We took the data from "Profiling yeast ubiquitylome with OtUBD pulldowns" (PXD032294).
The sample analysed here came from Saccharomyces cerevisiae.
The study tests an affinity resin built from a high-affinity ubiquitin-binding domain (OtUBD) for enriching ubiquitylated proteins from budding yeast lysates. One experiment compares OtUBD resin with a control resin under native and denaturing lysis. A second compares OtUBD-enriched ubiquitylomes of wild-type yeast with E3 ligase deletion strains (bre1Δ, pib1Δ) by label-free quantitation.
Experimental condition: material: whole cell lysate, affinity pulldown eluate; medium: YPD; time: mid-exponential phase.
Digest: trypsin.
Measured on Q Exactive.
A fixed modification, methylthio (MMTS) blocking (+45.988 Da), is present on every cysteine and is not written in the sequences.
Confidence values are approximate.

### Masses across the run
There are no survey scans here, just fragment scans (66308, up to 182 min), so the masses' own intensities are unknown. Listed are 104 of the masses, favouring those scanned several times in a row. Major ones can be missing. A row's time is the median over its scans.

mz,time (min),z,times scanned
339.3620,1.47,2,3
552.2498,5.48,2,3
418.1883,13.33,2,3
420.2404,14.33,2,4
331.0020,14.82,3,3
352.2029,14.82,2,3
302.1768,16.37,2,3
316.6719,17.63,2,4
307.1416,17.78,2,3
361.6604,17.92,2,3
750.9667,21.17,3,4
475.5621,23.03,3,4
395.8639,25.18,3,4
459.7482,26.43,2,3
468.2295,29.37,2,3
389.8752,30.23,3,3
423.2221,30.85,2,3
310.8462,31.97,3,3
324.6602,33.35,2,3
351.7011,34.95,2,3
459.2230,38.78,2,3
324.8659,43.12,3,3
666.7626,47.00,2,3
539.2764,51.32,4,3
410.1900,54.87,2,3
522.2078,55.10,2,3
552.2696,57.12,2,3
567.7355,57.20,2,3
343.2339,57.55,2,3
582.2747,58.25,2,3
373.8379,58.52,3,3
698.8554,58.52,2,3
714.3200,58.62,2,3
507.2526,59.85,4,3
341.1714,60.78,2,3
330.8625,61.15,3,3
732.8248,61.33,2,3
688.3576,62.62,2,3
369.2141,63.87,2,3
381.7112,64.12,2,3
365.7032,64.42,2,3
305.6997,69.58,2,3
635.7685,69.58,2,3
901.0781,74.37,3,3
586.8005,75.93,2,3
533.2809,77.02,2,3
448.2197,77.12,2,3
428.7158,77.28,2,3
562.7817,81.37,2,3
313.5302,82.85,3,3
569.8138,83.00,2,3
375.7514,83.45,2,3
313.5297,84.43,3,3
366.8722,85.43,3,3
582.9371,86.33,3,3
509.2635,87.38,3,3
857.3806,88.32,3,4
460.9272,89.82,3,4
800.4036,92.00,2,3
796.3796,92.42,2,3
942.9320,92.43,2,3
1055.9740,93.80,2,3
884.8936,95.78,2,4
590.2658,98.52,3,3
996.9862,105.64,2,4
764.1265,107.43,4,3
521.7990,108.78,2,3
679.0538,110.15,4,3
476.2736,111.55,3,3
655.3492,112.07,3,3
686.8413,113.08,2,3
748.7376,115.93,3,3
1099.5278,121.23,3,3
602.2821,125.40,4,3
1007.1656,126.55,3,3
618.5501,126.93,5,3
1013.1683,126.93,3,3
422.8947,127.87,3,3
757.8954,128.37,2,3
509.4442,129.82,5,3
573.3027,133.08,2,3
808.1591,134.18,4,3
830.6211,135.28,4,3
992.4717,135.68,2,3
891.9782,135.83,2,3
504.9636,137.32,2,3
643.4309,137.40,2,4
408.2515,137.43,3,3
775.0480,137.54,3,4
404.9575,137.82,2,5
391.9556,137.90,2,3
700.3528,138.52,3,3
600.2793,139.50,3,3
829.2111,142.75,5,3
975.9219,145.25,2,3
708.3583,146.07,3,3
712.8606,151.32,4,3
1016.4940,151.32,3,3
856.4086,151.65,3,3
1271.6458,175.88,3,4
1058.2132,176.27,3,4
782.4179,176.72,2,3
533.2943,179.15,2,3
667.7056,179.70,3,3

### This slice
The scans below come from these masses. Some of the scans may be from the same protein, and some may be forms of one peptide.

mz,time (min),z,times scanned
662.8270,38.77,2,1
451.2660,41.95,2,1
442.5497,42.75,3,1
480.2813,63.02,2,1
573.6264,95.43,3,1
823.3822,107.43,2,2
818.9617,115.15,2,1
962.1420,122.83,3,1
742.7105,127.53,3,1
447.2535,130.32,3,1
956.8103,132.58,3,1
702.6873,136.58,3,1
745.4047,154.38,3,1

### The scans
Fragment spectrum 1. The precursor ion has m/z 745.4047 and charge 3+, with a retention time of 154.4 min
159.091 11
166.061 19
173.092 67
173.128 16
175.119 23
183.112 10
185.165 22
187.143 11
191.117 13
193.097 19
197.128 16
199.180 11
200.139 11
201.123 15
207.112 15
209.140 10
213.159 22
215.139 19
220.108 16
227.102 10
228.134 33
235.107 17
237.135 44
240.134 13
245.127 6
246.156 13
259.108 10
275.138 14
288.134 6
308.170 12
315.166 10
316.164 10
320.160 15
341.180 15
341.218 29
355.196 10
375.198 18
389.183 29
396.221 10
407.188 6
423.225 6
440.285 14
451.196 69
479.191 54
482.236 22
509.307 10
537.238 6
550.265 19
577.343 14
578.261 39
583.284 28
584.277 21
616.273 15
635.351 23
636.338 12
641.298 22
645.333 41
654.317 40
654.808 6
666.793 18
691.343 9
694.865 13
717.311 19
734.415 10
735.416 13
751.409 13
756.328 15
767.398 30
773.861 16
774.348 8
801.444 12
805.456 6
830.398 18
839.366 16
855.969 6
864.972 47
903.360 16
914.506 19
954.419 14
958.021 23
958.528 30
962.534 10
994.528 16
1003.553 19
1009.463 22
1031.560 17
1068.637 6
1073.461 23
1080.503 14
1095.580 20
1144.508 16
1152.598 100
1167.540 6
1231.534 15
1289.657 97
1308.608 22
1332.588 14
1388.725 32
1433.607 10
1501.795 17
Best match: TAFSVGAVLVHGTQVLATGYSR - 0.99
Peak annotations: 173.09 is b2; 175.12 is y1; 228.13 is int VGA; 245.13 is y2-NH3; 315.17 is int SVGA; 320.16 is b3; 341.22 is int QVL; 375.20 is y7-H2O(2+); 389.18 is b4-H2O; 407.19 is b4; 482.24 is y4; 583.28 is y5; 645.33 is y12(2+); 654.32 is y6; 694.87 is y13(2+); 751.41 is y14(2+); 767.40 is y7; 855.97 is y17-H2O(2+); 864.97 is y17(2+); 914.51 is y18(2+); 958.02 is y19(2+); 958.53 is y19(2+) isotope; 994.53 is y9; 1031.56 is y20(2+); 1095.58 is y10; 1152.60 is y11; 1289.66 is y12; 1388.73 is y13; 1501.80 is y14

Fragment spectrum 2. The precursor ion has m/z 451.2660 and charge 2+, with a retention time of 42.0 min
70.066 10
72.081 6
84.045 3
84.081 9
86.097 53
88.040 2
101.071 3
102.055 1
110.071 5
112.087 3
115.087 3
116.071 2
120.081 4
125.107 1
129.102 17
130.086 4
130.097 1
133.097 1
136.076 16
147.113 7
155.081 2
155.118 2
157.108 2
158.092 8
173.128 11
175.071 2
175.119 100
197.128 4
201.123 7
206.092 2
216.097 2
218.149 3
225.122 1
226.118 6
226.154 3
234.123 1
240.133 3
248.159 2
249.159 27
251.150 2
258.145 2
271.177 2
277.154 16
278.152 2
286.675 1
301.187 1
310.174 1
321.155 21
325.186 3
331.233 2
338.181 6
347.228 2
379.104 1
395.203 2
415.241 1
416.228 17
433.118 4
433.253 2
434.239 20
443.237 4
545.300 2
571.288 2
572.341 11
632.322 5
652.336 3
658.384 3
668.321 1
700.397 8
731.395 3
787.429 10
Best match: unidentified

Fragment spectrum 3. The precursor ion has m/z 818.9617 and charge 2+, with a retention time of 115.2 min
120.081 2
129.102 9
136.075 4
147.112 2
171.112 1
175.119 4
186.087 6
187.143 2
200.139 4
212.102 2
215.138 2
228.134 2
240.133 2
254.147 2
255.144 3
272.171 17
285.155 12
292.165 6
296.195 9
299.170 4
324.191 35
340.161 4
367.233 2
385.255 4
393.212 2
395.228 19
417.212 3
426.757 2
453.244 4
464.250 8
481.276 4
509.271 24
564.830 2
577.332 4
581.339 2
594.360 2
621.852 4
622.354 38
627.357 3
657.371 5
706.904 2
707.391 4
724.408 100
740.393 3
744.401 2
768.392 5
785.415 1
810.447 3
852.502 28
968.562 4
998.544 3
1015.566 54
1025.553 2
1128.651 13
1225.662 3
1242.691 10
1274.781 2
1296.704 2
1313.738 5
Best match: [Gln->pyro-Glu]-QLVANIYKPNQIPR - 0.99
Peak annotations: 136.08 is imm. Y; 171.11 is int VA; 175.12 is y1; 186.09 is int AN; 200.14 is int NI-CO; 212.10 is int PN; 228.13 is int NI; 255.14 is y2-NH3; 272.17 is y2; 285.16 is int VAN; 292.17 is int YK; 296.20 is a3; 299.17 is int ANI; 324.19 is b3; 340.16 is int PNQ; 367.23 is a4; 385.26 is y3; 395.23 is b4; 426.76 is y7(2+); 453.24 is int PNQI; 481.28 is a5; 509.27 is b5; 564.83 is y9(2+); 594.36 is a6; 621.85 is y10(2+); 622.35 is b6; 627.36 is y5; 657.37 is y11(2+); 706.90 is y12(2+); 707.39 is y6-NH3; 724.41 is y6; 768.39 is b7-NH3; 785.42 is b7; 810.45 is prec-NH3(2+); 852.50 is y7; 998.54 is y8-NH3; 1015.57 is y8; 1128.65 is y9; 1225.66 is y10-NH3; 1242.69 is y10; 1296.70 is y11-NH3; 1313.74 is y11

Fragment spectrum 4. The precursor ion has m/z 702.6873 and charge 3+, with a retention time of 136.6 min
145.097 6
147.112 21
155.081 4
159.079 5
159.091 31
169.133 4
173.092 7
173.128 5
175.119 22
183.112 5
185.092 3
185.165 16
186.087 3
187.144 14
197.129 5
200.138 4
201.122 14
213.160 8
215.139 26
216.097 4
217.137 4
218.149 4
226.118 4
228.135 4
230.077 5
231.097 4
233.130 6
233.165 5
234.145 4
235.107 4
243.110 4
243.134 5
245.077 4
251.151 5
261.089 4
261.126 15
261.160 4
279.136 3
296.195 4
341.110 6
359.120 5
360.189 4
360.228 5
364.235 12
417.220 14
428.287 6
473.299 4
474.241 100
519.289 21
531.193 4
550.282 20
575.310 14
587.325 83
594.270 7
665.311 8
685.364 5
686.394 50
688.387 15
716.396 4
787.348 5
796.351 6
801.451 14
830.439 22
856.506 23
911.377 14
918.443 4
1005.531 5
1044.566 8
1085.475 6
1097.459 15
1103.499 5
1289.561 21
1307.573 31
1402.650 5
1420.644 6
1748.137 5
Best match: ELMEFHSQTFGIVIGGANR - 0.99
Peak annotations: 175.12 is y1; 185.17 is int IV-CO; 186.09 is int AN; 213.16 is int IV; 215.14 is a2; 216.10 is int SQ; 228.14 is int IGG; 243.11 is int GAN; 243.13 is b2; 261.09 is int ME; 417.22 is y4; 474.24 is y5; 587.33 is y6; 686.39 is y7; 787.35 is b6; 856.51 is y9; 1085.48 is b9-H2O; 1289.56 is b11-H2O; 1307.57 is b11; 1402.65 is b12-H2O; 1420.64 is b12

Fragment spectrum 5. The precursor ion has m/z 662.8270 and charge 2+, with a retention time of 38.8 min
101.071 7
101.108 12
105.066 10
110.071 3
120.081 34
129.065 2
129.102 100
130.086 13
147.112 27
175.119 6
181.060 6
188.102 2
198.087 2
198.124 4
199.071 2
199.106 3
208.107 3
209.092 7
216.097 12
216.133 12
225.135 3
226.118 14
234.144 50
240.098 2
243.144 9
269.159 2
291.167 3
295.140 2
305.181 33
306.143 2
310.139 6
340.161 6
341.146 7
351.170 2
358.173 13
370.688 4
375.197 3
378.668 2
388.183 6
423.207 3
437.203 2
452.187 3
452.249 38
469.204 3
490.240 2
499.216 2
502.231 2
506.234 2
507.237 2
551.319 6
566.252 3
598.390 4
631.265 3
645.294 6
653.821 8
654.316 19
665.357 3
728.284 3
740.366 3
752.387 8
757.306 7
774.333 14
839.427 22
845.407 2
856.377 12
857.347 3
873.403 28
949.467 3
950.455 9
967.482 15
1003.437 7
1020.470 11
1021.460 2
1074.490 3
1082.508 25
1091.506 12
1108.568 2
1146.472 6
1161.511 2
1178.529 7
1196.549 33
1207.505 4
Best match: KNDQSSNVFASK - 0.99
Peak annotations: 101.07 is imm. Q; 101.11 is a1; 120.08 is imm. F; 129.10 is y1-H2O; 130.09 is y1-NH3; 147.11 is y1; 188.10 is int QS-CO; 198.09 is int QS-H2O; 216.10 is int QS; 216.13 is y2-H2O; 225.14 is b2-H2O; 226.12 is b2-NH3; 234.14 is y2; 243.14 is b2; 305.18 is y3; 306.14 is int FAS; 340.16 is b3-H2O; 341.15 is b3-NH3; 358.17 is b3; 378.67 is b7-H2O(2+); 388.18 is int SSNV; 437.20 is b8(2+); 452.25 is y4; 469.20 is b4-NH3; 502.23 is b9-NH3(2+); 551.32 is y5; 653.82 is prec-H2O(2+); 654.32 is prec-NH3(2+); 665.36 is y6; 752.39 is y7; 757.31 is b7-NH3; 774.33 is b7; 839.43 is y8; 845.41 is a8; 856.38 is b8-NH3; 873.40 is b8; 949.47 is y9-H2O; 950.46 is y9-NH3; 967.48 is y9; 1003.44 is b9-NH3; 1020.47 is b9; 1074.49 is b10-NH3; 1082.51 is y10; 1091.51 is b10; 1161.51 is b11-NH3; 1178.53 is b11; 1196.55 is y11

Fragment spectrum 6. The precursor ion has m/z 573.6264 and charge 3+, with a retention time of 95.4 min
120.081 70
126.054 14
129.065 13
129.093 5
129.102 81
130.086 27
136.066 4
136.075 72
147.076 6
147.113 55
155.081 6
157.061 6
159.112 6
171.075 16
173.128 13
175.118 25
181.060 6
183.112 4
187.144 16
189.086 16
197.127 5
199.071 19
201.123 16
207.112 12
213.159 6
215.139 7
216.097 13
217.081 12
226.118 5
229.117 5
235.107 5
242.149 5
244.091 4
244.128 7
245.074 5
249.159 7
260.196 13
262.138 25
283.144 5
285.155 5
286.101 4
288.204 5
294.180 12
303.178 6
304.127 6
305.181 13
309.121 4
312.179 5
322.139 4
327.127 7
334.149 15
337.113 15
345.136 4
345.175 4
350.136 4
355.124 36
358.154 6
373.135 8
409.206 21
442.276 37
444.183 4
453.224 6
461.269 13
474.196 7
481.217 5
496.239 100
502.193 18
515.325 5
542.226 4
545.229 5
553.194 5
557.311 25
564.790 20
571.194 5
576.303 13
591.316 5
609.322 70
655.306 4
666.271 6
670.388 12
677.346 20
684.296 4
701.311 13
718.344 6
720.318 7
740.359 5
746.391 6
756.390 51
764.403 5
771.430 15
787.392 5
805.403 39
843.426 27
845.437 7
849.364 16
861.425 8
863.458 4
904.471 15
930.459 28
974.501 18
Best match: KTDPDYEVTIDGPLR - 0.90
Peak annotations: 136.08 is imm. Y; 175.12 is y1; 288.20 is y2; 345.18 is b3; 442.28 is y4; 557.31 is y5; 670.39 is y6; 720.32 is b6; 771.43 is y7; 849.36 is b7

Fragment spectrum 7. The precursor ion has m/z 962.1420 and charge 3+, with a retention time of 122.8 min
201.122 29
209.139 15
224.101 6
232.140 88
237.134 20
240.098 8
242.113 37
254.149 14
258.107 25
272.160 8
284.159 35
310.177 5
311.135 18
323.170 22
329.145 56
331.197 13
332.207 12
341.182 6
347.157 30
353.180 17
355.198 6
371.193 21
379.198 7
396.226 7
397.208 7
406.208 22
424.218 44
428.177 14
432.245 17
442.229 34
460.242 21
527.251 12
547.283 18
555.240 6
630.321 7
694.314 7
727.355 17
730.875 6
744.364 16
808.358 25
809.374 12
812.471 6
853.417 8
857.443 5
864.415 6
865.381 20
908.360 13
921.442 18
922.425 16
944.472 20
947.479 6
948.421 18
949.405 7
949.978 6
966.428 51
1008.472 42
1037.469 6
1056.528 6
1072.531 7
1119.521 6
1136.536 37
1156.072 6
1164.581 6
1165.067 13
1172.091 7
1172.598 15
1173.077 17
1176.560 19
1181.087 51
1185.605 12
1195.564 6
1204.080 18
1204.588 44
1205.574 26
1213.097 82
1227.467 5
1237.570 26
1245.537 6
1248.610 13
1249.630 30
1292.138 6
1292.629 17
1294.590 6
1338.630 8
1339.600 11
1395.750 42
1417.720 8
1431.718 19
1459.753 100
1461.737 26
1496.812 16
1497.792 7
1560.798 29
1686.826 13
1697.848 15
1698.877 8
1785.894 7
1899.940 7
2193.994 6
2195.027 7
Best match: LSTSAPSENVNSHTPILQSLNM[Oxidation]SLDGR - 0.99
Peak annotations: 201.12 is b2; 232.14 is y2; 284.16 is b3-H2O; 347.16 is int STSA; 371.19 is b4-H2O; 428.18 is int PSEN; 432.25 is a5; 442.23 is b5-H2O; 460.24 is b5; 547.28 is y5; 630.32 is y6-CH4SO; 694.31 is y6; 744.36 is y7-CH4SO; 808.36 is y7; 857.44 is y8-CH4SO; 921.44 is y8; 949.98 is y17(2+); 1008.47 is y9; 1056.53 is y19(2+); 1072.53 is y10-CH4SO; 1119.52 is y10-NH3; 1136.54 is y10; 1156.07 is y21-NH3(2+); 1164.58 is y21(2+); 1204.08 is b23-H2O(2+); 1204.59 is b23-NH3(2+); 1213.10 is b23(2+); 1248.61 is y23(2+); 1249.63 is y11; 1292.14 is y24(2+); 1292.63 is y24(2+) isotope; 1395.75 is y13-CH4SO; 1459.75 is y13; 1496.81 is y14-CH4SO; 1560.80 is y14; 1697.85 is y15

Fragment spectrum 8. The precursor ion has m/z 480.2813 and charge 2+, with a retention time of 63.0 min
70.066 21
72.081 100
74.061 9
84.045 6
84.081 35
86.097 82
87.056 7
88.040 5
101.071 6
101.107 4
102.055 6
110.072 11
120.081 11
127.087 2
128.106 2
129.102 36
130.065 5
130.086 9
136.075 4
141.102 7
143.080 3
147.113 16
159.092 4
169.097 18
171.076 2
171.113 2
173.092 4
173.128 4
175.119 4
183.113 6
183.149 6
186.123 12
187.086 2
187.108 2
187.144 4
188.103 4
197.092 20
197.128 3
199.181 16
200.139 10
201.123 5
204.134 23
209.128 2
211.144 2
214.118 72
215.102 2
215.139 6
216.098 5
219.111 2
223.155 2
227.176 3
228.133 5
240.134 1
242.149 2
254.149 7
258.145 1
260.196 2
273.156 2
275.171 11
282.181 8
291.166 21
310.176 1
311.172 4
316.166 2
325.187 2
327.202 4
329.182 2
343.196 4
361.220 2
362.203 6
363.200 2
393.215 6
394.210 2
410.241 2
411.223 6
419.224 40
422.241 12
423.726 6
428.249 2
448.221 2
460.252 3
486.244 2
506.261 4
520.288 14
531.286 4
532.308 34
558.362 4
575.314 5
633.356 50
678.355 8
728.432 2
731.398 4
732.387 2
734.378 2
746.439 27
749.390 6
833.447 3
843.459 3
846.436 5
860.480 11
Best match: VNITIGASGK - 0.99
Peak annotations: 72.08 is imm. V; 74.06 is imm. T; 84.08 is imm. K-NH3; 86.10 is imm. L/I; 87.06 is imm. N; 101.11 is imm. K; 129.10 is y1-H2O; 130.09 is y1-NH3; 147.11 is y1; 171.11 is int IG; 186.12 is a2; 187.11 is y2-NH3; 187.14 is int IT-CO; 197.09 is b2-NH3; 197.13 is int IT-H2O; 200.14 is int NI-CO; 204.13 is y2; 214.12 is b2; 215.14 is int IT; 216.10 is int GAS; 228.13 is int NI; 242.15 is int IGA; 258.15 is y6-NH3(2+); 273.16 is y3-H2O; 291.17 is y3; 310.18 is b3-NH3; 311.17 is int NIT-H2O; 327.20 is b3; 329.18 is int NIT; 343.20 is int TIGA; 362.20 is y4; 410.24 is b4-H2O; 411.22 is b4-NH3; 419.22 is y5; 428.25 is b4; 532.31 is y6; 633.36 is y7; 728.43 is y8-H2O; 746.44 is y8; 843.46 is y9-NH3; 860.48 is y9

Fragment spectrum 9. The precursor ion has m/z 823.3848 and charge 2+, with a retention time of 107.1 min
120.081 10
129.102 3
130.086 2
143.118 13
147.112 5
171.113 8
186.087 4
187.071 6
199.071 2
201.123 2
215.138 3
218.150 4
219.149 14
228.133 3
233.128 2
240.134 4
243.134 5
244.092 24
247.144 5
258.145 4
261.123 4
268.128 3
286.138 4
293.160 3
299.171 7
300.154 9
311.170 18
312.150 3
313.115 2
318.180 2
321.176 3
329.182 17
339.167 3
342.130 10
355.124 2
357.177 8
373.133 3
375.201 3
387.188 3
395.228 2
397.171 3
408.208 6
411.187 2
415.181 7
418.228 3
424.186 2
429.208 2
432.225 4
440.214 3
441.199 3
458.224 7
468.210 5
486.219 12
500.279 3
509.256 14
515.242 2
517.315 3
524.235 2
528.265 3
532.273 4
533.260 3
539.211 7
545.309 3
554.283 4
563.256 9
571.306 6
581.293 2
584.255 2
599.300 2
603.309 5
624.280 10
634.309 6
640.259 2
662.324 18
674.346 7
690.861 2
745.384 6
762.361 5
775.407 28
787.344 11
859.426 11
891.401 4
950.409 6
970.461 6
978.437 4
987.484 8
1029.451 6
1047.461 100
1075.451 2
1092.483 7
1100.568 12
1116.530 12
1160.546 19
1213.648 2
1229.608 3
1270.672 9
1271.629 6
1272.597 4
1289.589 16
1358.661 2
Best match: ADGIELPYYDTSSSK - 0.99
Peak annotations: 129.10 is y1-H2O; 130.09 is y1-NH3; 147.11 is y1; 187.07 is b2; 244.09 is b3; 286.14 is int DGI; 300.15 is int GIE; 321.18 is y3; 329.18 is a4; 339.17 is b4-H2O; 357.18 is b4; 408.21 is y4; 415.18 is int DGIE; 424.19 is int PYY; 458.22 is a5; 468.21 is b5-H2O; 486.22 is b5; 509.26 is y5; 524.24 is y9(2+); 539.21 is int PYYD; 571.31 is a6; 581.29 is b6-H2O; 599.30 is b6; 624.28 is y6; 640.26 is int PYYDT; 787.34 is y7; 859.43 is b8; 950.41 is y8; 1029.45 is y9-H2O; 1047.46 is y9; 1160.55 is y10; 1289.59 is y11

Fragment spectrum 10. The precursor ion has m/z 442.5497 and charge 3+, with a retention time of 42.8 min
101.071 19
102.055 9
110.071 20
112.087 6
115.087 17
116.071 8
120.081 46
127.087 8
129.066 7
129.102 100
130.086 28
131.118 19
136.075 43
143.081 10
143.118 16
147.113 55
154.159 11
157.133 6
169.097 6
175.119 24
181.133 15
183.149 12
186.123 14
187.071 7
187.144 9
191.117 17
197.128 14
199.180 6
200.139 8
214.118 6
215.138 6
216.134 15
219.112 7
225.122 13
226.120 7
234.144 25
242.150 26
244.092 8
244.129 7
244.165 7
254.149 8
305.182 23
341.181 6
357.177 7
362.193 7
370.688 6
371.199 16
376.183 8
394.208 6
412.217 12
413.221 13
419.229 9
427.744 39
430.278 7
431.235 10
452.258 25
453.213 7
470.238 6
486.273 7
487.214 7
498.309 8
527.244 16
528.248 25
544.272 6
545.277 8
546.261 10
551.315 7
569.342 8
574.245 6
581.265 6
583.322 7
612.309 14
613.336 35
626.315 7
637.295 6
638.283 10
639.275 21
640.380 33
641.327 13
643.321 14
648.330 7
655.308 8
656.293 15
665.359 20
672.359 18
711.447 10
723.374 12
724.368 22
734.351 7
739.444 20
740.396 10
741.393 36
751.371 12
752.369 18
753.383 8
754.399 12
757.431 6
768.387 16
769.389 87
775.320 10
Relative to scan 5, this peptide measures about 0.99 Da heavier. Shared peaks include that scan's y1, y2, y3, y5 and y6. Moved by the same mass: that scan's b2 to 244.13, b7 to 775.32.
Best match: KN[Deamidated]DQSSNVFASK - 0.90 or KNDQ[Deamidated]SSNVFASK - 0.05
Positional isomers that this scan does not fully resolve.
Peak annotations (top candidate): 101.07 is imm. Q; 120.08 is imm. F; 129.10 is y1-H2O; 130.09 is y1-NH3; 147.11 is y1; 216.13 is a2; 226.12 is b2-H2O; 234.14 is y2; 244.13 is b2; 305.18 is y3; 487.21 is b4; 551.32 is y5; 574.25 is b5; 581.27 is b11-H2O(2+); 648.33 is y6-NH3; 665.36 is y6; 775.32 is b7

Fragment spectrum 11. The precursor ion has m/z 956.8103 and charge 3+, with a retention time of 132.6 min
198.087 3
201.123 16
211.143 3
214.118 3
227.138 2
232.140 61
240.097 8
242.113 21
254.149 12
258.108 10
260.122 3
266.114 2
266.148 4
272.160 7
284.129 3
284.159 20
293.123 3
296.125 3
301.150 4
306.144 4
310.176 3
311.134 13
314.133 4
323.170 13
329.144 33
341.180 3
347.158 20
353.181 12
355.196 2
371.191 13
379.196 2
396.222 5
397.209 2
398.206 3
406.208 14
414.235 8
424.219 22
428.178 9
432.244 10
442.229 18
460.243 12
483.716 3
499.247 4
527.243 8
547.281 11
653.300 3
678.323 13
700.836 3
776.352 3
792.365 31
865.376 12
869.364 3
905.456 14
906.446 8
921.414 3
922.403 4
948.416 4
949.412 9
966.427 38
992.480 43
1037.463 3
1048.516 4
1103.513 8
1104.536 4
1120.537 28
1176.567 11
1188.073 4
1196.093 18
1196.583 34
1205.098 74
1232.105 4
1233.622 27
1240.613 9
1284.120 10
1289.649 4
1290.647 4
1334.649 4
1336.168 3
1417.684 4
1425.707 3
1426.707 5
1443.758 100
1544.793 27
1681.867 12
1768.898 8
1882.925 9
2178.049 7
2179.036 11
Compared with scan 7, this peptide measures about 16.00 Da lighter. Shared peaks include scan 7's b2, b5, y2 and y5. Shifted by that mass: that scan's y6 to 678.32, y7 to 792.37, y8 to 905.46, y9 to 992.48, y10 to 1120.54.
Best match: LSTSAPSENVNSHTPILQSLNMSLDGR - 0.99
Peak annotations: 201.12 is b2; 211.14 is int PI; 214.12 is int NV; 232.14 is y2; 242.11 is int TSA-H2O; 260.12 is int TSA; 284.16 is b3-H2O; 296.13 is int PSE-H2O; 301.15 is int VNS; 314.13 is int PSE; 347.16 is int STSA; 371.19 is b4-H2O; 428.18 is int PSEN; 432.24 is a5; 442.23 is b5-H2O; 460.24 is b5; 527.24 is int PSENV; 547.28 is y5; 678.32 is y6; 792.37 is y7; 905.46 is y8; 992.48 is y9; 1103.51 is y10-NH3; 1104.54 is y20-NH3(2+); 1120.54 is y10; 1196.58 is b23-NH3(2+); 1232.11 is y23-NH3(2+); 1233.62 is y11; 1240.61 is y23(2+); 1284.12 is y24(2+); 1334.65 is y25(2+); 1443.76 is y13; 1544.79 is y14; 1681.87 is y15; 1768.90 is y16; 1882.93 is y17

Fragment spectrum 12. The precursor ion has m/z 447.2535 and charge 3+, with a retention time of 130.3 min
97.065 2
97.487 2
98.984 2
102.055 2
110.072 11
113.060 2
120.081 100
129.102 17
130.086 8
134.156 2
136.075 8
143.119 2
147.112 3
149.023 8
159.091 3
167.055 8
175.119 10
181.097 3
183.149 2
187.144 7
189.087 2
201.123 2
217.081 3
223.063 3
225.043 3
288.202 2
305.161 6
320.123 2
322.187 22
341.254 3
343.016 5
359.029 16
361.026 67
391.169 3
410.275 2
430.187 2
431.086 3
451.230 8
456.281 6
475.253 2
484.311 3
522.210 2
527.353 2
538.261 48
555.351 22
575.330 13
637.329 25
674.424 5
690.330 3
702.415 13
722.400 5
Best match: KLVDVFVSEFR isolated at M+1 - 0.99
Peak annotations: 102.06 is imm. E; 120.08 is imm. F; 175.12 is y1; 189.09 is int SE-CO; 217.08 is int SE; 305.16 is y2-NH3; 322.19 is y2; 341.25 is b3; 451.23 is y3; 456.28 is b4; 527.35 is a5; 538.26 is y4; 555.35 is b5; 637.33 is y5; 674.42 is a6; 702.42 is b6

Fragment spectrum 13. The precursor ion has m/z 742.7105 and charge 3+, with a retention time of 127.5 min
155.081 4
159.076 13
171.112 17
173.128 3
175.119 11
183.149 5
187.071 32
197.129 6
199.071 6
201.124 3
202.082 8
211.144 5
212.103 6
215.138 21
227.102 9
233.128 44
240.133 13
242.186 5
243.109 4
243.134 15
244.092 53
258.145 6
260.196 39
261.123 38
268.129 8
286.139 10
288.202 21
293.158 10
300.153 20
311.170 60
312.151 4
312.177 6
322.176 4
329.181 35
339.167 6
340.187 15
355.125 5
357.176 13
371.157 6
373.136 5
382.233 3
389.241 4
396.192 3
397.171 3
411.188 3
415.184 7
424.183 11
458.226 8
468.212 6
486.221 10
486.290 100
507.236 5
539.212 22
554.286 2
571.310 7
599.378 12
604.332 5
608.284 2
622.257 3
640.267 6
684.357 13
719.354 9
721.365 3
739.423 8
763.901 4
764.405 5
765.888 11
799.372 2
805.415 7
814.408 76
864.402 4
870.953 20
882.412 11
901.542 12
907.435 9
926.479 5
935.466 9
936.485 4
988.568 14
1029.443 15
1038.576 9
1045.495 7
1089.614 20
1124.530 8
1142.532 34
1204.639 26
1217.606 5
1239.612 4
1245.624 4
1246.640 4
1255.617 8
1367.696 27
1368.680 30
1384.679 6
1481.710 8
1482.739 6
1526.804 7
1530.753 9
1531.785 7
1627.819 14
Against scan 9, the neutral mass is about 580.35 Da heavier. Shared peaks include that scan's b2, b3, b4 and b5. Shifted by that mass: scan 9's y3 to 901.54 (y8 here), y4 to 988.57 (y9 here), y5 to 1089.61 (y10 here), y6 to 1204.64 (y11 here), y7 to 1367.70 (y12 here).
Best match: ADGIELPYYDTSSSKIPELK - 0.99
Peak annotations: 159.08 is a2; 171.11 is int GI; 183.15 is int LP-CO; 187.07 is b2; 211.14 is int LP; 215.14 is int IE-CO; 227.10 is int PE; 233.13 is int PY-CO; 242.19 is y2-H2O; 243.13 is int IE; 244.09 is b3; 260.20 is y2; 261.12 is int PY; 286.14 is int DGI; 300.15 is int GIE; 322.18 is int ELP-H2O; 329.18 is a4; 339.17 is b4-H2O; 340.19 is int ELP; 357.18 is b4; 389.24 is y3; 415.18 is int DGIE; 424.18 is int PYY; 458.23 is a5; 468.21 is b5-H2O; 486.22 is b5; 486.29 is y4; 539.21 is int PYYD; 599.38 is y5; 684.36 is y12(2+); 765.89 is y13(2+); 805.42 is y14-H2O(2+); 814.41 is y14(2+); 870.95 is y15(2+); 901.54 is y8; 926.48 is y16-H2O(2+); 935.47 is y16(2+); 988.57 is y9; 1089.61 is y10; 1204.64 is y11; 1367.70 is y12; 1530.75 is y13; 1627.82 is y14

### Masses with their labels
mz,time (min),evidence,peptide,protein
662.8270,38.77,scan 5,KNDQSSNVFASK,ALY1
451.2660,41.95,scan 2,unlabelled,-
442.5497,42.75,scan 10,KN[Deamidated]DQSSNVFASK (site uncertain),ALY1
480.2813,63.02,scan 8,VNITIGASGK,HAS1
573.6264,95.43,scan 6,KTDPDYEVTIDGPLR,RIB2
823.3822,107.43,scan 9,ADGIELPYYDTSSSK,ALY1
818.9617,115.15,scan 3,[Gln->pyro-Glu]-QLVANIYKPNQIPR,ALY1
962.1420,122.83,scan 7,LSTSAPSENVNSHTPILQSLNM[Oxidation]SLDGR,ALY1
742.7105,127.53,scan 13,ADGIELPYYDTSSSKIPELK,ALY1
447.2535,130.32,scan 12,KLVDVFVSEFR isolated at M+1,RIB2
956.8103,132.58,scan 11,LSTSAPSENVNSHTPILQSLNMSLDGR,ALY1
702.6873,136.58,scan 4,ELMEFHSQTFGIVIGGANR,HAS1
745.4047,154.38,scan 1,TAFSVGAVLVHGTQVLATGYSR,RIB2

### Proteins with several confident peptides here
- Scans 1, 6 and 12: 3 peptides of Bifunctional protein RIB2 (RIB2, Q12362). These scans cover residues 65-79, 100-110 and 454-475 of its 591 residues.
- Scans 3, 5, 7, 9, 10, 11 and 13: 5 peptides of Arrestin-related trafficking adapter 6 (ALY1, P36117). These scans cover residues 608-633, 692-711 and 754-780 of its 915 residues.
- Scans 4 and 8: 2 peptides of ATP-dependent RNA helicase HAS1 (HAS1, Q03532). These scans cover residues 136-154 and 485-494 of its 505 residues.